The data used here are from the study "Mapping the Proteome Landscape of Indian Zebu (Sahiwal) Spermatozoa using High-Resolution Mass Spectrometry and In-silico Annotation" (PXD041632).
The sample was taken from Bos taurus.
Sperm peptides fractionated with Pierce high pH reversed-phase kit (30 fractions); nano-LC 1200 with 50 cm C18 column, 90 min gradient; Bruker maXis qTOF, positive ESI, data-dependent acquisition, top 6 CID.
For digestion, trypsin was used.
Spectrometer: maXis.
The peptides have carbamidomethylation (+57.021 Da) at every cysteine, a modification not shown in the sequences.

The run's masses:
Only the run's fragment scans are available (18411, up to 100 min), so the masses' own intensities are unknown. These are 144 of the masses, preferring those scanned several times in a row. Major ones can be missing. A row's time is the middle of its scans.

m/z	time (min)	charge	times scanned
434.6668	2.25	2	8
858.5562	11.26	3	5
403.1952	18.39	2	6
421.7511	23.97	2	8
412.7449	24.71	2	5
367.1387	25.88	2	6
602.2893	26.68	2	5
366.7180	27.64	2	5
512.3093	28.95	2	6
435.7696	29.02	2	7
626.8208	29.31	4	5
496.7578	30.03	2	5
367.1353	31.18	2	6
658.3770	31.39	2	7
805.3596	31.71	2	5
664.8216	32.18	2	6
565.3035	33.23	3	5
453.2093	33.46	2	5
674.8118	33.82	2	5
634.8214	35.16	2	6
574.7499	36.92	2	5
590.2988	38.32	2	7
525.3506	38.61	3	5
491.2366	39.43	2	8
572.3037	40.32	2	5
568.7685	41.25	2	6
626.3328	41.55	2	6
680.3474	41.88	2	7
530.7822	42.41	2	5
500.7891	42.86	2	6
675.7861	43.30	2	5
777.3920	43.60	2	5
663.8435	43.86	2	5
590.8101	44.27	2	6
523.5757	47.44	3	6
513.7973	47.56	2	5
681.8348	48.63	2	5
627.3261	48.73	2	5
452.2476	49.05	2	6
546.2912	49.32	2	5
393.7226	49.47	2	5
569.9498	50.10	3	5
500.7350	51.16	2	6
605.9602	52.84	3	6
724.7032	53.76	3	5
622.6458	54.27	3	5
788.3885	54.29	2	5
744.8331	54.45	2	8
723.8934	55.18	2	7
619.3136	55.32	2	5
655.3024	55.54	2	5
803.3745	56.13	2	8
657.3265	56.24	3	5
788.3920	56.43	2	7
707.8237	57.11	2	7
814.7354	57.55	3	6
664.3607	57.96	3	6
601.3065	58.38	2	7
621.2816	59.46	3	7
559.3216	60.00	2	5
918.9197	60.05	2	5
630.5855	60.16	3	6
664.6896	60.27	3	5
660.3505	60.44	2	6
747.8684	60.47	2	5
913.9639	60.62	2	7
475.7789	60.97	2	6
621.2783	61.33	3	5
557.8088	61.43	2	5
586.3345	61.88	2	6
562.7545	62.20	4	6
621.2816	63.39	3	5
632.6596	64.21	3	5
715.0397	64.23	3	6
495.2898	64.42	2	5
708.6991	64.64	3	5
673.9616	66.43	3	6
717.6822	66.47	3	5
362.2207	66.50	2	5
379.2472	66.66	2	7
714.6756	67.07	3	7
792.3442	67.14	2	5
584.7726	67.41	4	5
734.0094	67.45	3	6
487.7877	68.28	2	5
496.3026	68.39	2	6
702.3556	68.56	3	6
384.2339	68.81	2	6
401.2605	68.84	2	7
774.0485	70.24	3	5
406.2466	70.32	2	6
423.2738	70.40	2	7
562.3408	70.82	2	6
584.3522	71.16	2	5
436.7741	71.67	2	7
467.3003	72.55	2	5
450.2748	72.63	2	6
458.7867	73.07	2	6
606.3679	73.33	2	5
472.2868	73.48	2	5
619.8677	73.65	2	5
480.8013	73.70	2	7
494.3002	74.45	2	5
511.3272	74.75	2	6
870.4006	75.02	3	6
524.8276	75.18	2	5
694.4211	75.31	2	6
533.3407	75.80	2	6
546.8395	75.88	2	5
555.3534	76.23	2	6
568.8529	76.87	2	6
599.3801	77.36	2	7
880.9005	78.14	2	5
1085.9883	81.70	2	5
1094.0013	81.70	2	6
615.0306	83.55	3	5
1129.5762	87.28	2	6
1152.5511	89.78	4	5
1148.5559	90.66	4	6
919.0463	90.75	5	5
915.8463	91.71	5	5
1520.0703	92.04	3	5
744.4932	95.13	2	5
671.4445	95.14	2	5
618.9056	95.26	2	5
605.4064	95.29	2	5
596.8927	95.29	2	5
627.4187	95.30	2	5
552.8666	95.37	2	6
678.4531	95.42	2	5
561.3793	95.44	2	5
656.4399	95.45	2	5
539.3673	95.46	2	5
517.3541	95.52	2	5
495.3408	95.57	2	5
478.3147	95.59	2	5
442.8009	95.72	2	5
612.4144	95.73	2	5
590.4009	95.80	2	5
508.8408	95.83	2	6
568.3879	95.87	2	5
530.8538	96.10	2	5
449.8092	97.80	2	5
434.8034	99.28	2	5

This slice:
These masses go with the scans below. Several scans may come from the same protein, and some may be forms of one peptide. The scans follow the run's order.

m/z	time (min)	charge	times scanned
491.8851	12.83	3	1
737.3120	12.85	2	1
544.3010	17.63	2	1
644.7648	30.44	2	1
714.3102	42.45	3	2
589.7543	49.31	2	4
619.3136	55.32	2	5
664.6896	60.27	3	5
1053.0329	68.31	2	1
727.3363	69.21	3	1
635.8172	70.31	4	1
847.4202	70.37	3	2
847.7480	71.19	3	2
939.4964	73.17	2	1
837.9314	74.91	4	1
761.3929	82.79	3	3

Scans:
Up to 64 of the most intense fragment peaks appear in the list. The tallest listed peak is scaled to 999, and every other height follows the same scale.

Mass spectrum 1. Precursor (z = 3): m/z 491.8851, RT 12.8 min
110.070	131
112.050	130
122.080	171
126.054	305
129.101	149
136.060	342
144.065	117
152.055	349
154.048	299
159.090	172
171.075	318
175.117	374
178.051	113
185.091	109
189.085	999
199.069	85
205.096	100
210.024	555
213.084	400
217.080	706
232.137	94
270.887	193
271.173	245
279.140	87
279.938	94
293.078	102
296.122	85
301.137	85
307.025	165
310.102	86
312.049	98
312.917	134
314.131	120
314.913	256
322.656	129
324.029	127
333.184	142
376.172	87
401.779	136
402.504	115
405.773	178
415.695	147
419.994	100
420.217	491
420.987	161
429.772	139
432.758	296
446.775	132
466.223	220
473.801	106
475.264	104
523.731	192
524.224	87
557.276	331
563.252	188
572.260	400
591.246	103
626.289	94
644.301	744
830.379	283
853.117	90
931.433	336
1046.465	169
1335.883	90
Likeliest peptide: SENPDTWSHSTGR
Conf.: 0.99
Protein: 5'-nucleotidase, cytosolic IB (NT5C1B, A0ABI0NPF8)
Peak identities:
110.070	131 = immonium H
112.050	130 = unknown
122.080	171 = unknown
126.054	305 = unknown
129.101	149 = unknown
136.060	342 = unknown
144.065	117 = unknown
152.055	349 = unknown
154.048	299 = unknown
159.090	172 = immonium W
171.075	318 = unknown
175.117	374 = y1
178.051	113 = unknown
185.091	109 = internal-PD-28
189.085	999 = a2
199.069	85 = b2-18
205.096	100 = unknown
210.024	555 = unknown
213.084	400 = internal-PD
217.080	706 = b2
232.137	94 = y2
270.887	193 = unknown
271.173	245 = unknown
279.140	87 = y5^2
279.938	94 = unknown
293.078	102 = unknown
296.122	85 = internal-PDT-18
301.137	85 = unknown
307.025	165 = unknown
310.102	86 = unknown
312.049	98 = unknown
312.917	134 = unknown
314.131	120 = internal-PDT
314.913	256 = unknown
322.656	129 = y6^2
324.029	127 = unknown
333.184	142 = y3
376.172	87 = unknown
401.779	136 = unknown
402.504	115 = unknown
405.773	178 = unknown
415.695	147 = y7^2
419.994	100 = unknown
420.217	491 = y4
420.987	161 = unknown
429.772	139 = unknown
432.758	296 = unknown
446.775	132 = unknown
466.223	220 = y8^2
473.801	106 = unknown
475.264	104 = unknown
523.731	192 = y9^2
524.224	87 = unknown
557.276	331 = y5
563.252	188 = y10-18^2
572.260	400 = y10^2
591.246	103 = unknown
626.289	94 = y6-18
644.301	744 = y6
830.379	283 = y7
853.117	90 = unknown
931.433	336 = y8
1046.465	169 = y9
1335.883	90 = unknown

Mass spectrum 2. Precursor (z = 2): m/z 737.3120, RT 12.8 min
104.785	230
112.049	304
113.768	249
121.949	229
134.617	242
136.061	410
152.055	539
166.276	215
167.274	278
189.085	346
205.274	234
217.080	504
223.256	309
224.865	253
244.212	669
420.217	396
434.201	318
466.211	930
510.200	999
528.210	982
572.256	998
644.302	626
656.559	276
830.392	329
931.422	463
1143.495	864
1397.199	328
Same neutral mass as scan 1, at another charge and at about the same time. Recurring here: that scan's b2, y4, y6, y7, y8, y8^2 and y10^2.
Likeliest peptide: SENPDTWSHSTGR
Conf.: 0.99
Protein: 5'-nucleotidase, cytosolic IB (NT5C1B, A0ABI0NPF8)
Peak identities:
104.785	230 = unknown
112.049	304 = unknown
113.768	249 = unknown
121.949	229 = unknown
134.617	242 = unknown
136.061	410 = unknown
152.055	539 = unknown
166.276	215 = unknown
167.274	278 = unknown
189.085	346 = a2
205.274	234 = unknown
217.080	504 = b2
223.256	309 = unknown
224.865	253 = unknown
244.212	669 = unknown
420.217	396 = y4
434.201	318 = unknown
466.211	930 = y8^2
510.200	999 = unknown
528.210	982 = unknown
572.256	998 = y10^2
644.302	626 = y6
656.559	276 = unknown
830.392	329 = y7
931.422	463 = y8
1143.495	864 = y10
1397.199	328 = unknown

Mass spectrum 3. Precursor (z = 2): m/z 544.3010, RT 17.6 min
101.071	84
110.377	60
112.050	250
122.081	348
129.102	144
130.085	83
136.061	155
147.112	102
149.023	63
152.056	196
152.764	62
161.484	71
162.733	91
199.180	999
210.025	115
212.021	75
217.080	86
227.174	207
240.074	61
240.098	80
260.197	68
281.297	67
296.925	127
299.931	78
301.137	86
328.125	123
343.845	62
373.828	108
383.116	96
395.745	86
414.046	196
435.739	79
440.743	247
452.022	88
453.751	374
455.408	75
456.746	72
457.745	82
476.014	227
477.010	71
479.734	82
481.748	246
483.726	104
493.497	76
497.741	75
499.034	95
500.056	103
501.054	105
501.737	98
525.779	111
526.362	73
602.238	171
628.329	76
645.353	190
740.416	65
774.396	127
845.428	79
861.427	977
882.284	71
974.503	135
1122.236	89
Likeliest peptide: LLSEQQEIK
Conf.: 0.99
Protein: RAD52 motif-containing protein 1 (RDM1, G3MX69)
Peak identities:
101.071	84 = immonium Q
110.377	60 = unknown
112.050	250 = unknown
122.081	348 = unknown
129.102	144 = y1-18
130.085	83 = y1-17
136.061	155 = unknown
147.112	102 = y1
149.023	63 = unknown
152.056	196 = unknown
152.764	62 = unknown
161.484	71 = unknown
162.733	91 = unknown
199.180	999 = a2
210.025	115 = unknown
212.021	75 = unknown
217.080	86 = unknown
227.174	207 = b2
240.074	61 = unknown
240.098	80 = unknown
260.197	68 = y2
281.297	67 = unknown
296.925	127 = unknown
299.931	78 = unknown
301.137	86 = unknown
328.125	123 = unknown
343.845	62 = unknown
373.828	108 = unknown
383.116	96 = unknown
395.745	86 = unknown
414.046	196 = unknown
435.739	79 = unknown
440.743	247 = unknown
452.022	88 = unknown
453.751	374 = unknown
455.408	75 = unknown
456.746	72 = unknown
457.745	82 = unknown
476.014	227 = unknown
477.010	71 = unknown
479.734	82 = unknown
481.748	246 = unknown
483.726	104 = unknown
493.497	76 = unknown
497.741	75 = unknown
499.034	95 = unknown
500.056	103 = unknown
501.054	105 = unknown
501.737	98 = unknown
525.779	111 = unknown
526.362	73 = unknown
602.238	171 = unknown
628.329	76 = y5-17
645.353	190 = y5
740.416	65 = unknown
774.396	127 = y6
845.428	79 = unknown
861.427	977 = y7
882.284	71 = unknown
974.503	135 = y8
1122.236	89 = unknown

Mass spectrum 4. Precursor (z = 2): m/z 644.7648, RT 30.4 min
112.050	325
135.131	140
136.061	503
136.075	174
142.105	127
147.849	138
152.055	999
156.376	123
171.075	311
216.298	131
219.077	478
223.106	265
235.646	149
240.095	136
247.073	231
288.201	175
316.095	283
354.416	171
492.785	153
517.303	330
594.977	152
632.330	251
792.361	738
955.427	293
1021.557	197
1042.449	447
Likeliest peptide: DMSYCDTQLR
Conf.: 0.99
Protein: 5'-nucleotidase, cytosolic IB (NT5C1B, A0ABI0NPF8)
Peak identities:
112.050	325 = unknown
135.131	140 = unknown
136.061	503 = unknown
136.075	174 = immonium Y
142.105	127 = unknown
147.849	138 = unknown
152.055	999 = unknown
156.376	123 = unknown
171.075	311 = unknown
216.298	131 = unknown
219.077	478 = a2
223.106	265 = unknown
235.646	149 = unknown
240.095	136 = unknown
247.073	231 = b2
288.201	175 = y2
316.095	283 = b3-18
354.416	171 = unknown
492.785	153 = unknown
517.303	330 = y4
594.977	152 = unknown
632.330	251 = y5
792.361	738 = y6
955.427	293 = y7
1021.557	197 = unknown
1042.449	447 = y8

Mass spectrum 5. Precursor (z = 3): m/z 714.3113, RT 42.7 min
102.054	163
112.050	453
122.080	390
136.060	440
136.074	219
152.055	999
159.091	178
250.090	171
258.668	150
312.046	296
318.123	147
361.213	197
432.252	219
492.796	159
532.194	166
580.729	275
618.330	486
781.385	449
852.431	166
Likeliest peptide: KREEEEDEDEAYWASVR
Conf.: 0.90
Protein: 5'-nucleotidase, cytosolic IB (NT5C1B, A0ABI0NPF8)
Peak identities:
102.054	163 = immonium E
112.050	453 = unknown
122.080	390 = unknown
136.060	440 = unknown
136.074	219 = immonium Y
152.055	999 = unknown
159.091	178 = immonium W
250.090	171 = unknown
258.668	150 = unknown
312.046	296 = unknown
318.123	147 = unknown
361.213	197 = y3
432.252	219 = y4
492.796	159 = unknown
532.194	166 = unknown
580.729	275 = b9^2
618.330	486 = y5
781.385	449 = y6
852.431	166 = y7

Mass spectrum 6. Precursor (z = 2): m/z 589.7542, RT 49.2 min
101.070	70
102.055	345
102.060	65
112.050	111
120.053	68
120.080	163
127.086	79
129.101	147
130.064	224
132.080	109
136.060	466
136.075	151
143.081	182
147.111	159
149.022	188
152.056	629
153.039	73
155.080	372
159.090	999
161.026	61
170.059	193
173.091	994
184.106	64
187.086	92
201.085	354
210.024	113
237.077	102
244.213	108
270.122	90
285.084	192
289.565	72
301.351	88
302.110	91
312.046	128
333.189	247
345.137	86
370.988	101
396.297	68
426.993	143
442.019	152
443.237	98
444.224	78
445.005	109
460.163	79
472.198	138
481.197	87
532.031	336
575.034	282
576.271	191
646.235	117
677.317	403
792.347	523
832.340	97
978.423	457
Likeliest peptide: AEWDTDQWK
Conf.: 0.99
Protein: RAD52 motif-containing protein 1 (RDM1, G3MX69)
Peak identities:
101.070	70 = immonium Q
102.055	345 = immonium E
102.060	65 = unknown
112.050	111 = unknown
120.053	68 = unknown
120.080	163 = unknown
127.086	79 = unknown
129.101	147 = y1-18
130.064	224 = unknown
132.080	109 = unknown
136.060	466 = unknown
136.075	151 = unknown
143.081	182 = unknown
147.111	159 = y1
149.022	188 = unknown
152.056	629 = unknown
153.039	73 = unknown
155.080	372 = unknown
159.090	999 = immonium W
161.026	61 = unknown
170.059	193 = unknown
173.091	994 = a2
184.106	64 = unknown
187.086	92 = unknown
201.085	354 = b2
210.024	113 = unknown
237.077	102 = unknown
244.213	108 = unknown
270.122	90 = unknown
285.084	192 = unknown
289.565	72 = unknown
301.351	88 = unknown
302.110	91 = internal-WD
312.046	128 = unknown
333.189	247 = y2
345.137	86 = internal-TDQ
370.988	101 = unknown
396.297	68 = unknown
426.993	143 = unknown
442.019	152 = unknown
443.237	98 = y3-18
444.224	78 = y3-17
445.005	109 = unknown
460.163	79 = internal-DTDQ
472.198	138 = unknown
481.197	87 = y7-17^2
532.031	336 = unknown
575.034	282 = unknown
576.271	191 = y4
646.235	117 = unknown
677.317	403 = y5
792.347	523 = y6
832.340	97 = unknown
978.423	457 = y7

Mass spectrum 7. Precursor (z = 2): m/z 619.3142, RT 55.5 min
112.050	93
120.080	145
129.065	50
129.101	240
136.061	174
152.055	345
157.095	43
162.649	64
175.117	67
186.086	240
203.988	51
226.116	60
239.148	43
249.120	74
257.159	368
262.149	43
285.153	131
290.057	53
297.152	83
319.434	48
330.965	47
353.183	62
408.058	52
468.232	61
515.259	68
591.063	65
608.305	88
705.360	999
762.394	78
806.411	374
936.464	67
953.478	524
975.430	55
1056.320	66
Likeliest peptide: AGGVFTPGAAFSR
Conf.: 0.99
Protein: Saccharopine dehydrogenase-like oxidoreductase (SCCPDH, Q3T067)
Peak identities:
112.050	93 = unknown
120.080	145 = immonium F
129.065	50 = b2
129.101	240 = internal-GV-28
136.061	174 = unknown
152.055	345 = unknown
157.095	43 = internal-GV
162.649	64 = unknown
175.117	67 = y1
186.086	240 = b3
203.988	51 = unknown
226.116	60 = internal-PGA
239.148	43 = unknown
249.120	74 = internal-FT
257.159	368 = a4
262.149	43 = y2
285.153	131 = b4
290.057	53 = unknown
297.152	83 = internal-PGAA
319.434	48 = unknown
330.965	47 = unknown
353.183	62 = y7^2
408.058	52 = unknown
468.232	61 = y9-18^2
515.259	68 = b6-18
591.063	65 = unknown
608.305	88 = y6
705.360	999 = y7
762.394	78 = unknown
806.411	374 = y8
936.464	67 = unknown
953.478	524 = y9
975.430	55 = unknown
1056.320	66 = unknown

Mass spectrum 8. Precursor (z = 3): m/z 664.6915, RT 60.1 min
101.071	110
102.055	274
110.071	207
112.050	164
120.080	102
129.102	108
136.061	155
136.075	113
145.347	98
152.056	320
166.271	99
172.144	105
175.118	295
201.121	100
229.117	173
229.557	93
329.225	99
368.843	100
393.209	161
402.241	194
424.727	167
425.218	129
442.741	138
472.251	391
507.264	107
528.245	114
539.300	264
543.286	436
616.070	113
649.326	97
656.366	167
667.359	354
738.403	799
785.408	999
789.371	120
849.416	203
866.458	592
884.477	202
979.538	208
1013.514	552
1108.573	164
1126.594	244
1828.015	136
Likeliest peptide: RTVN(deam)ALEVELQAQHNLR
Conf.: 0.95
Protein: KRT33A protein (KRT33A, A5PJJ1)
Peak identities:
101.071	110 = immonium Q
102.055	274 = immonium E
110.071	207 = immonium H
112.050	164 = unknown
120.080	102 = unknown
129.102	108 = unknown
136.061	155 = unknown
136.075	113 = unknown
145.347	98 = unknown
152.056	320 = unknown
166.271	99 = unknown
172.144	105 = unknown
175.118	295 = y1
201.121	100 = internal-TV
229.117	173 = internal-EV
229.557	93 = unknown
329.225	99 = a3
368.843	100 = unknown
393.209	161 = b7^2
402.241	194 = y3
424.727	167 = unknown
425.218	129 = y7-17^2
442.741	138 = b8^2
472.251	391 = b4
507.264	107 = b9^2
528.245	114 = unknown
539.300	264 = y4
543.286	436 = b5
616.070	113 = unknown
649.326	97 = unknown
656.366	167 = b6
667.359	354 = y5
738.403	799 = y6
785.408	999 = b7
789.371	120 = unknown
849.416	203 = y7-17
866.458	592 = y7
884.477	202 = b8
979.538	208 = y8
1013.514	552 = b9
1108.573	164 = y9
1126.594	244 = b10
1828.015	136 = unknown

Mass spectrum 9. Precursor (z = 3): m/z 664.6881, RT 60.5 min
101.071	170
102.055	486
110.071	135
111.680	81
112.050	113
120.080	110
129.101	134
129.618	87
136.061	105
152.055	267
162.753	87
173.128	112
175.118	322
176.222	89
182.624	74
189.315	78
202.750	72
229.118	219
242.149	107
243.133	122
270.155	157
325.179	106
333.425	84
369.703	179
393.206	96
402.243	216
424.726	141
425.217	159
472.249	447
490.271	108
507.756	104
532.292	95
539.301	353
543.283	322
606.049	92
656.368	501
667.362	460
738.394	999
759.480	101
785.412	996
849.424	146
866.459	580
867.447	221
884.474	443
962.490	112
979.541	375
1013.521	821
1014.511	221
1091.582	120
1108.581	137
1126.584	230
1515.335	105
The same precursor as scan 8 and at about the same time. Recurring here: that scan's y1, y3, y4, y5, y6, y7, y8 and y9.
Likeliest peptide: RTVN(deam)ALEVELQAQHNLR
Conf.: 0.95
Protein: KRT33A protein (KRT33A, A5PJJ1)
Peak identities:
101.071	170 = immonium Q
102.055	486 = immonium E
110.071	135 = immonium H
111.680	81 = unknown
112.050	113 = unknown
120.080	110 = unknown
129.101	134 = unknown
129.618	87 = unknown
136.061	105 = unknown
152.055	267 = unknown
162.753	87 = unknown
173.128	112 = unknown
175.118	322 = y1
176.222	89 = unknown
182.624	74 = unknown
189.315	78 = unknown
202.750	72 = unknown
229.118	219 = internal-EV
242.149	107 = internal-LQ
243.133	122 = internal-LE
270.155	157 = y4^2
325.179	106 = unknown
333.425	84 = unknown
369.703	179 = y6^2
393.206	96 = b7^2
402.243	216 = y3
424.726	141 = unknown
425.217	159 = y7-17^2
472.249	447 = b4
490.271	108 = y8^2
507.756	104 = unknown
532.292	95 = unknown
539.301	353 = y4
543.283	322 = b5
606.049	92 = unknown
656.368	501 = b6
667.362	460 = y5
738.394	999 = y6
759.480	101 = unknown
785.412	996 = b7
849.424	146 = y7-17
866.459	580 = y7
867.447	221 = b8-17
884.474	443 = b8
962.490	112 = unknown
979.541	375 = y8
1013.521	821 = b9
1014.511	221 = unknown
1091.582	120 = unknown
1108.581	137 = y9
1126.584	230 = unknown
1515.335	105 = unknown

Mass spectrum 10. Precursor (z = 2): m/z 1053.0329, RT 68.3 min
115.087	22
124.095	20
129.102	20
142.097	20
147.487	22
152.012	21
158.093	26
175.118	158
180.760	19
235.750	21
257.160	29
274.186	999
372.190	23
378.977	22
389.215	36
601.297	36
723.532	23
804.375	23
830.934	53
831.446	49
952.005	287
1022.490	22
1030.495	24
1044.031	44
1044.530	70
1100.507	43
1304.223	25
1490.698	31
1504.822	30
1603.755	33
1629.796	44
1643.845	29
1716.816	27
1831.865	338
Likeliest peptide: SDLERQNQEYQVLLDVR
Conf.: 0.99
Protein: KRT33A protein (KRT33A, A5PJJ1)
Peak identities:
115.087	22 = unknown
124.095	20 = unknown
129.102	20 = unknown
142.097	20 = unknown
147.487	22 = unknown
152.012	21 = unknown
158.093	26 = y1-17
175.118	158 = y1
180.760	19 = unknown
235.750	21 = unknown
257.160	29 = y2-17
274.186	999 = y2
372.190	23 = y3-17
378.977	22 = unknown
389.215	36 = y3
601.297	36 = b5
723.532	23 = unknown
804.375	23 = unknown
830.934	53 = y13^2
831.446	49 = unknown
952.005	287 = y15^2
1022.490	22 = unknown
1030.495	24 = unknown
1044.031	44 = prec-18^2
1044.530	70 = prec-17^2
1100.507	43 = b9
1304.223	25 = unknown
1490.698	31 = b12
1504.822	30 = unknown
1603.755	33 = b13
1629.796	44 = unknown
1643.845	29 = y13-17
1716.816	27 = unknown
1831.865	338 = b15

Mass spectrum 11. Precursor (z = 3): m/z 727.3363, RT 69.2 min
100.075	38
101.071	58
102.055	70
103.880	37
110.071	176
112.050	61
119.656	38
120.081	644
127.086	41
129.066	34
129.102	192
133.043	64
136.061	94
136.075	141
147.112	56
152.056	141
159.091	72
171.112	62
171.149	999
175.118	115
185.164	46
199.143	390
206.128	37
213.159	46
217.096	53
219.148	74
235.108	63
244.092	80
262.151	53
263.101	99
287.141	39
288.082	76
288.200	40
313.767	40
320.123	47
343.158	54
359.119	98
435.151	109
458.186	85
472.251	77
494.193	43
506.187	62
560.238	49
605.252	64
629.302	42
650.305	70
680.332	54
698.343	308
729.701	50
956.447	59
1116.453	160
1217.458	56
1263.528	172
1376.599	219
Likeliest peptide: VVFDGDAVLFCEEPEHSTK isolated at M+1
Conf.: 0.90
Protein: 5'-nucleotidase, cytosolic IB (NT5C1B, A0ABI0NPF8)
Peak identities:
100.075	38 = unknown
101.071	58 = unknown
102.055	70 = immonium E
103.880	37 = unknown
110.071	176 = immonium H
112.050	61 = unknown
119.656	38 = unknown
120.081	644 = immonium F
127.086	41 = unknown
129.066	34 = unknown
129.102	192 = y1-18
133.043	64 = immonium C(cam)
136.061	94 = unknown
136.075	141 = unknown
147.112	56 = y1
152.056	141 = unknown
159.091	72 = unknown
171.112	62 = internal-AV
171.149	999 = a2
175.118	115 = unknown
185.164	46 = internal-VL-28
199.143	390 = b2
206.128	37 = unknown
213.159	46 = internal-VL
217.096	53 = unknown
219.148	74 = unknown
235.108	63 = internal-FD-28
244.092	80 = internal-GDA
262.151	53 = unknown
263.101	99 = internal-FD
287.141	39 = unknown
288.082	76 = internal-DGD
288.200	40 = unknown
313.767	40 = unknown
320.123	47 = internal-FDG
343.158	54 = internal-GDAV
359.119	98 = internal-DGDA
435.151	109 = internal-FDGD
458.186	85 = unknown
472.251	77 = y4
494.193	43 = unknown
506.187	62 = unknown
560.238	49 = unknown
605.252	64 = unknown
629.302	42 = unknown
650.305	70 = unknown
680.332	54 = y6-18
698.343	308 = y6
729.701	50 = unknown
956.447	59 = unknown
1116.453	160 = y9
1217.458	56 = unknown
1263.528	172 = y10
1376.599	219 = y11

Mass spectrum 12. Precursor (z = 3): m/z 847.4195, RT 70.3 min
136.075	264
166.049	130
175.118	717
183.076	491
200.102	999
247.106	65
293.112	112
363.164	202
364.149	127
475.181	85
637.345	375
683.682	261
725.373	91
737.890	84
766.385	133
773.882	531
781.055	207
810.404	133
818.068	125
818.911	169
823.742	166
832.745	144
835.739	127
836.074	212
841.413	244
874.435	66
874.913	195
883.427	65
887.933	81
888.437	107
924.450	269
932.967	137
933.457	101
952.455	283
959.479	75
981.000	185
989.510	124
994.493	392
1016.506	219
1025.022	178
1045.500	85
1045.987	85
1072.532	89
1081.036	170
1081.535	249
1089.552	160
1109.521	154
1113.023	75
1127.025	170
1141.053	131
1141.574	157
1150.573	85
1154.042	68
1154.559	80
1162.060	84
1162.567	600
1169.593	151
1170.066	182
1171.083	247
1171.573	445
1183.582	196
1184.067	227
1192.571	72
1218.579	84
Likeliest peptide: AQYEALVETNRRDVEEWYIR
Conf.: 0.99
Protein: KRT33A protein (KRT33A, A5PJJ1)
Peak identities:
136.075	264 = immonium Y
166.049	130 = unknown
175.118	717 = y1
183.076	491 = b2-17
200.102	999 = b2
247.106	65 = unknown
293.112	112 = internal-YE
363.164	202 = b3
364.149	127 = internal-YEA
475.181	85 = b4-17
637.345	375 = y4
683.682	261 = unknown
725.373	91 = unknown
737.890	84 = unknown
766.385	133 = y5
773.882	531 = b13^2
781.055	207 = y18^3
810.404	133 = y12-17^2
818.068	125 = unknown
818.911	169 = y12^2
823.742	166 = y19^3
832.745	144 = unknown
835.739	127 = unknown
836.074	212 = unknown
841.413	244 = prec-18^3
874.435	66 = y13-18^2
874.913	195 = y13-17^2
883.427	65 = y13^2
887.933	81 = b15^2
888.437	107 = b15^2 13C
924.450	269 = y14-17^2
932.967	137 = y14^2
933.457	101 = unknown
952.455	283 = b16^2
959.479	75 = unknown
981.000	185 = y15-17^2
989.510	124 = y15^2
994.493	392 = y7
1016.506	219 = y16-17^2
1025.022	178 = y16^2
1045.500	85 = b17^2
1045.987	85 = unknown
1072.532	89 = unknown
1081.036	170 = y17-17^2
1081.535	249 = y17-17^2 13C
1089.552	160 = y17^2
1109.521	154 = y8
1113.023	75 = unknown
1127.025	170 = b18^2
1141.053	131 = unknown
1141.574	157 = unknown
1150.573	85 = unknown
1154.042	68 = unknown
1154.559	80 = unknown
1162.060	84 = y18-18^2
1162.567	600 = y18-17^2
1169.593	151 = unknown
1170.066	182 = unknown
1171.083	247 = y18^2
1171.573	445 = unknown
1183.582	196 = b19^2
1184.067	227 = unknown
1192.571	72 = unknown
1218.579	84 = unknown

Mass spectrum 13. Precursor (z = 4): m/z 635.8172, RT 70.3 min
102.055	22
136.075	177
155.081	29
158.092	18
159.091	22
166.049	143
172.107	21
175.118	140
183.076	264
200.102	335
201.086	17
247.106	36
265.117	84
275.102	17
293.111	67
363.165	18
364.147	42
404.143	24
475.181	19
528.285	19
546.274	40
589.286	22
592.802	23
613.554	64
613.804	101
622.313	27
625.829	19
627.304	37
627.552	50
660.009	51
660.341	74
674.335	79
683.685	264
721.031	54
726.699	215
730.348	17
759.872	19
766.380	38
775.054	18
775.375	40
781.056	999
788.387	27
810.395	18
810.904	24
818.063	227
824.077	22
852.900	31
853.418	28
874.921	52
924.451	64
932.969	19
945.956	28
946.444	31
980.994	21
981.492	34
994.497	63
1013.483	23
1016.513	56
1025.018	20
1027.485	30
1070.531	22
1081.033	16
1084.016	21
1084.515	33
Same neutral mass as scan 12, in a different charge state and at about the same time. Shared peaks include that scan's b2, b3, y1, y5, y7, y14^2, y16^2 and y18^3.
Likeliest peptide: AQYEALVETNRRDVEEWYIR
Conf.: 0.99
Protein: KRT33A protein (KRT33A, A5PJJ1)
Peak identities:
102.055	22 = immonium E
136.075	177 = immonium Y
155.081	29 = unknown
158.092	18 = y1-17
159.091	22 = immonium W
166.049	143 = unknown
172.107	21 = a2
175.118	140 = y1
183.076	264 = b2-17
200.102	335 = b2
201.086	17 = internal-EA
247.106	36 = unknown
265.117	84 = internal-YE-28
275.102	17 = internal-YE-18
293.111	67 = internal-YE
363.165	18 = b3
364.147	42 = internal-YEA
404.143	24 = unknown
475.181	19 = b4-17
528.285	19 = unknown
546.274	40 = y12^3
589.286	22 = y13^3
592.802	23 = unknown
613.554	64 = unknown
613.804	101 = unknown
622.313	27 = y14^3
625.829	19 = unknown
627.304	37 = unknown
627.552	50 = unknown
660.009	51 = y15^3
660.341	74 = y15^3 13C
674.335	79 = unknown
683.685	264 = y16^3
721.031	54 = unknown
726.699	215 = y17^3
730.348	17 = unknown
759.872	19 = y11-17^2
766.380	38 = y5
775.054	18 = unknown
775.375	40 = unknown
781.056	999 = y18^3
788.387	27 = unknown
810.395	18 = y12-17^2
810.904	24 = y12-17^2 13C
818.063	227 = unknown
824.077	22 = unknown
852.900	31 = unknown
853.418	28 = unknown
874.921	52 = y13-17^2
924.451	64 = y14-17^2
932.969	19 = y14^2
945.956	28 = unknown
946.444	31 = unknown
980.994	21 = y15-17^2
981.492	34 = y15-17^2 13C
994.497	63 = y7
1013.483	23 = unknown
1016.513	56 = y16-17^2
1025.018	20 = y16^2
1027.485	30 = unknown
1070.531	22 = unknown
1081.033	16 = y17-17^2
1084.016	21 = unknown
1084.515	33 = unknown

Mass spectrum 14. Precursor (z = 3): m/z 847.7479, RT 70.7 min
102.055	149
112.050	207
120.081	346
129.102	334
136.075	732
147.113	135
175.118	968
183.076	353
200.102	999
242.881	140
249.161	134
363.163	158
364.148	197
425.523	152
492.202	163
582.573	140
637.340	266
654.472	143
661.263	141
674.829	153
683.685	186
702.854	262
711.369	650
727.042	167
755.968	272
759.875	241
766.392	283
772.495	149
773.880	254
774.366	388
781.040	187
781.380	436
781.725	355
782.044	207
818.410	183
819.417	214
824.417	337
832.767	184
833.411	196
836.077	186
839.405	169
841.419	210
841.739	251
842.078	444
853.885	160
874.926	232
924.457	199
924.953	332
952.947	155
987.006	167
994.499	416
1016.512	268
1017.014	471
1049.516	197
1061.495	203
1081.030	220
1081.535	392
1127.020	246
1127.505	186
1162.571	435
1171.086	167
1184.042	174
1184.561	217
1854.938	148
Compared with scan 13, this peptide measures about 0.98 Da heavier. Recurring here: that scan's b2, b3, y1, y5 and y7. Shifted by that mass, divided by the ion's charge: scan 13's y18^3 to 781.38.
Likeliest peptide: AQYEALVETN(deam)RRDVEEWYIR
Conf.: 0.95
Protein: KRT33A protein (KRT33A, A5PJJ1)
Peak identities:
102.055	149 = immonium E
112.050	207 = unknown
120.081	346 = unknown
129.102	334 = unknown
136.075	732 = immonium Y
147.113	135 = unknown
175.118	968 = y1
183.076	353 = b2-17
200.102	999 = b2
242.881	140 = unknown
249.161	134 = unknown
363.163	158 = b3
364.148	197 = internal-YEA
425.523	152 = unknown
492.202	163 = b4
582.573	140 = unknown
637.340	266 = y4
654.472	143 = unknown
661.263	141 = unknown
674.829	153 = unknown
683.685	186 = unknown
702.854	262 = y10-17^2
711.369	650 = y10^2
727.042	167 = unknown
755.968	272 = unknown
759.875	241 = y11-18^2
766.392	283 = y5
772.495	149 = unknown
773.880	254 = unknown
774.366	388 = b13^2
781.040	187 = unknown
781.380	436 = y18^3
781.725	355 = unknown
782.044	207 = unknown
818.410	183 = unknown
819.417	214 = y12^2
824.417	337 = unknown
832.767	184 = unknown
833.411	196 = unknown
836.077	186 = unknown
839.405	169 = unknown
841.419	210 = unknown
841.739	251 = prec-18^3
842.078	444 = prec-17^3
853.885	160 = unknown
874.926	232 = y13-18^2
924.457	199 = y14-18^2
924.953	332 = y14-17^2
952.947	155 = b16^2
987.006	167 = unknown
994.499	416 = y7
1016.512	268 = y16-18^2
1017.014	471 = y16-17^2
1049.516	197 = unknown
1061.495	203 = unknown
1081.030	220 = y17-18^2
1081.535	392 = y17-17^2
1127.020	246 = unknown
1127.505	186 = b18^2
1162.571	435 = y18-18^2
1171.086	167 = unknown
1184.042	174 = b19^2
1184.561	217 = unknown
1854.938	148 = unknown

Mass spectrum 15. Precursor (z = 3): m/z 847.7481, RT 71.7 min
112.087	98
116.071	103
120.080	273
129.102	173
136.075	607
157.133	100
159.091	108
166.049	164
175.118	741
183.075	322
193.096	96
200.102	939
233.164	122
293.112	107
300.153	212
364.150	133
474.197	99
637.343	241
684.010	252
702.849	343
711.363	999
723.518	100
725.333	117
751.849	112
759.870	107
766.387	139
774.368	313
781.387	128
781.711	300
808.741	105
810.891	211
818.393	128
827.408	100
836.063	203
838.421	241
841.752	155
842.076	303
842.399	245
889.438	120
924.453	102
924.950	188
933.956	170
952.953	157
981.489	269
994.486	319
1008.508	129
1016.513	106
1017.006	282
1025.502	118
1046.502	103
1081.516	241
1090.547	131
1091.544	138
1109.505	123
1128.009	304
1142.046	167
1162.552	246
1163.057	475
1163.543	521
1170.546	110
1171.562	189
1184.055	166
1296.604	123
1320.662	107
The same precursor as scan 14. The peaks in common include scan 14's b13^2, b16^2, b19^2, y1, y4, y5, y7 and y10^2.
Likeliest peptide: AQYEALVETN(deam)RRDVEEWYIR
Conf.: 0.90
Protein: KRT33A protein (KRT33A, A5PJJ1)
Peak identities:
112.087	98 = immonium R-17
116.071	103 = unknown
120.080	273 = unknown
129.102	173 = unknown
136.075	607 = immonium Y
157.133	100 = unknown
159.091	108 = immonium W
166.049	164 = unknown
175.118	741 = y1
183.075	322 = b2-17
193.096	96 = unknown
200.102	939 = b2
233.164	122 = unknown
293.112	107 = internal-YE
300.153	212 = unknown
364.150	133 = internal-YEA
474.197	99 = b4-18
637.343	241 = y4
684.010	252 = unknown
702.849	343 = y10-17^2
711.363	999 = y10^2
723.518	100 = unknown
725.333	117 = unknown
751.849	112 = unknown
759.870	107 = y11-18^2
766.387	139 = y5
774.368	313 = b13^2
781.387	128 = unknown
781.711	300 = unknown
808.741	105 = unknown
810.891	211 = y12-17^2
818.393	128 = unknown
827.408	100 = unknown
836.063	203 = unknown
838.421	241 = unknown
841.752	155 = prec-18^3
842.076	303 = prec-17^3
842.399	245 = unknown
889.438	120 = unknown
924.453	102 = y14-18^2
924.950	188 = y14-17^2
933.956	170 = unknown
952.953	157 = b16^2
981.489	269 = y15-17^2
994.486	319 = y7
1008.508	129 = unknown
1016.513	106 = y16-18^2
1017.006	282 = y16-17^2
1025.502	118 = y16^2
1046.502	103 = unknown
1081.516	241 = y17-17^2
1090.547	131 = unknown
1091.544	138 = unknown
1109.505	123 = y8
1128.009	304 = unknown
1142.046	167 = unknown
1162.552	246 = y18-18^2
1163.057	475 = y18-17^2
1163.543	521 = unknown
1170.546	110 = unknown
1171.562	189 = y18^2
1184.055	166 = b19^2
1296.604	123 = unknown
1320.662	107 = unknown

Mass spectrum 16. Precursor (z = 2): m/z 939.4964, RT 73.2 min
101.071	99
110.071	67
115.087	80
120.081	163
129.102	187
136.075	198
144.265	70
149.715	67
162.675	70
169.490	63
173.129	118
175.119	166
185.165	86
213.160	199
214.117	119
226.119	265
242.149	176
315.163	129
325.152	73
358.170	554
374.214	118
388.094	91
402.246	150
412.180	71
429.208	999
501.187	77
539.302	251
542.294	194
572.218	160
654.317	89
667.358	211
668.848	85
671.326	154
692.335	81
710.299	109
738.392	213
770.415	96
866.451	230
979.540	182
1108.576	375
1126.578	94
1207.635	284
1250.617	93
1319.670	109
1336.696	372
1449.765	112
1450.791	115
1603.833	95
Compared with scan 9, the neutral mass is about 114.06 Da lighter. Recurring here: scan 9's y1, y3, y4, y5, y6, y7, y8 and y9. Shifted by that mass: that scan's b5 to 429.21 (b4 here), b6 to 542.29 (b5 here), b8 to 770.42 (b7 here).
Likeliest peptide: (carb)-TVNALEVELQAQHNLR
Conf.: 0.90
Protein: KRT33A protein (KRT33A, A5PJJ1)
Peak identities:
101.071	99 = immonium Q
110.071	67 = immonium H
115.087	80 = unknown
120.081	163 = unknown
129.102	187 = unknown
136.075	198 = unknown
144.265	70 = unknown
149.715	67 = unknown
162.675	70 = unknown
169.490	63 = unknown
173.129	118 = unknown
175.119	166 = y1
185.165	86 = unknown
213.160	199 = unknown
214.117	119 = internal-VN
226.119	265 = b2-18
242.149	176 = internal-LQ
315.163	129 = unknown
325.152	73 = unknown
358.170	554 = b3
374.214	118 = unknown
388.094	91 = unknown
402.246	150 = y3
412.180	71 = b4-17
429.208	999 = b4
501.187	77 = unknown
539.302	251 = y4
542.294	194 = b5
572.218	160 = unknown
654.317	89 = b6-17
667.358	211 = y5
668.848	85 = y11^2
671.326	154 = b6
692.335	81 = unknown
710.299	109 = unknown
738.392	213 = y6
770.415	96 = b7
866.451	230 = y7
979.540	182 = y8
1108.576	375 = y9
1126.578	94 = unknown
1207.635	284 = y10
1250.617	93 = unknown
1319.670	109 = y11-17
1336.696	372 = y11
1449.765	112 = y12
1450.791	115 = unknown
1603.833	95 = unknown

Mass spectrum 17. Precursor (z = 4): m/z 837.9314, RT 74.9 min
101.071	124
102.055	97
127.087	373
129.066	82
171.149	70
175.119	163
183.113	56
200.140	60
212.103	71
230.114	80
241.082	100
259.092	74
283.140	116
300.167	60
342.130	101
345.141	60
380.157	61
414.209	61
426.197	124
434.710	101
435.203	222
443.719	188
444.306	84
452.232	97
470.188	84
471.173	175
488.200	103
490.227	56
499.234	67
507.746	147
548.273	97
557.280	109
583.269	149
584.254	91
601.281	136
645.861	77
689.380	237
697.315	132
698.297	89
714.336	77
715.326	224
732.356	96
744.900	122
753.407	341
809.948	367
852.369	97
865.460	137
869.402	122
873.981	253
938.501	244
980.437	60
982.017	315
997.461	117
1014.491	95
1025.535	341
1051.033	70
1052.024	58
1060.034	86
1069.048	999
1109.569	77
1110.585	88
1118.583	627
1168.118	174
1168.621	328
Likeliest peptide: none found

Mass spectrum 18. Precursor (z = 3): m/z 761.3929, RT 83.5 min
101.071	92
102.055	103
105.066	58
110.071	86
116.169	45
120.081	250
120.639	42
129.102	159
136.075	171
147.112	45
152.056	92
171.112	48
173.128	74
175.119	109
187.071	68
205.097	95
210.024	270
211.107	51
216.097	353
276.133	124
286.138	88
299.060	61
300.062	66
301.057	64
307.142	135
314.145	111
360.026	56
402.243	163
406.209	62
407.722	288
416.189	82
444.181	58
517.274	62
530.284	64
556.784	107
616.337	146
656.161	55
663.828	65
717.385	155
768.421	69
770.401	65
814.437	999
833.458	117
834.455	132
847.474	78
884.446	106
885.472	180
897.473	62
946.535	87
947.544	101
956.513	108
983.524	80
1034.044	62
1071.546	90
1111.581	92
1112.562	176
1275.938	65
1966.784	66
Likeliest peptide: SQLGDRLNVEVDAAPTVDLNR
Conf.: 0.99
Protein: KRT33A protein (KRT33A, A5PJJ1)
Peak identities:
101.071	92 = immonium Q
102.055	103 = immonium E
105.066	58 = unknown
110.071	86 = unknown
116.169	45 = unknown
120.081	250 = unknown
120.639	42 = unknown
129.102	159 = unknown
136.075	171 = unknown
147.112	45 = unknown
152.056	92 = unknown
171.112	48 = internal-LG
173.128	74 = unknown
175.119	109 = y1
187.071	68 = internal-DA
205.097	95 = unknown
210.024	270 = unknown
211.107	51 = unknown
216.097	353 = b2
276.133	124 = unknown
286.138	88 = internal-LGD
299.060	61 = unknown
300.062	66 = unknown
301.057	64 = unknown
307.142	135 = unknown
314.145	111 = unknown
360.026	56 = unknown
402.243	163 = y3
406.209	62 = unknown
407.722	288 = y7^2
416.189	82 = unknown
444.181	58 = unknown
517.274	62 = y4
530.284	64 = unknown
556.784	107 = b10^2
616.337	146 = y5
656.161	55 = unknown
663.828	65 = b12^2
717.385	155 = y6
768.421	69 = unknown
770.401	65 = b7
814.437	999 = y7
833.458	117 = unknown
834.455	132 = unknown
847.474	78 = unknown
884.446	106 = b8
885.472	180 = y8
897.473	62 = unknown
946.535	87 = unknown
947.544	101 = unknown
956.513	108 = y9
983.524	80 = b9
1034.044	62 = y19^2
1071.546	90 = y10
1111.581	92 = unknown
1112.562	176 = b10
1275.938	65 = unknown
1966.784	66 = unknown

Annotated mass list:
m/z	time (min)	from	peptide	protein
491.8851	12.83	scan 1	SENPDTWSHSTGR	NT5C1B
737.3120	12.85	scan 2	SENPDTWSHSTGR	NT5C1B
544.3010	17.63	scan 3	LLSEQQEIK	RDM1
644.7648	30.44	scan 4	DMSYCDTQLR	NT5C1B
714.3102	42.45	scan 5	KREEEEDEDEAYWASVR	NT5C1B
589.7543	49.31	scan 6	AEWDTDQWK	RDM1
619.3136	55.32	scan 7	AGGVFTPGAAFSR	SCCPDH
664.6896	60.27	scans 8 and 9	RTVN(deam)ALEVELQAQHNLR	KRT33A
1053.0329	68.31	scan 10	SDLERQNQEYQVLLDVR	KRT33A
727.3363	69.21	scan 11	VVFDGDAVLFCEEPEHSTK isolated at M+1	NT5C1B
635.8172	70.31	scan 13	AQYEALVETNRRDVEEWYIR	KRT33A
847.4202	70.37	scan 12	AQYEALVETNRRDVEEWYIR	KRT33A
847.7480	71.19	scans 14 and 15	AQYEALVETN(deam)RRDVEEWYIR	KRT33A
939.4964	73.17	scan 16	(carb)-TVNALEVELQAQHNLR	KRT33A
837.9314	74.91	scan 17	unassigned	-
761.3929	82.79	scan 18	SQLGDRLNVEVDAAPTVDLNR	KRT33A

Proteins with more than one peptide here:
- Scans 1, 2, 4, 5 and 11: 4 peptides of 5'-nucleotidase, cytosolic IB (NT5C1B, A0ABI0NPF8). These scans cover residues 207-219, 286-302 and 469-497 of its 625 residues.
- Scans 3 and 6: 2 peptides of RAD52 motif-containing protein 1 (RDM1, G3MX69). These scans cover residues 947-955 and 959-967 of its 1140 residues.
- Scans 8, 9, 10, 12, 13, 14, 15, 16 and 18: 5 peptides of KRT33A protein (KRT33A, A5PJJ1). These scans cover residues 203-223, 230-249, 277-293 and 330-346 of its 401 residues.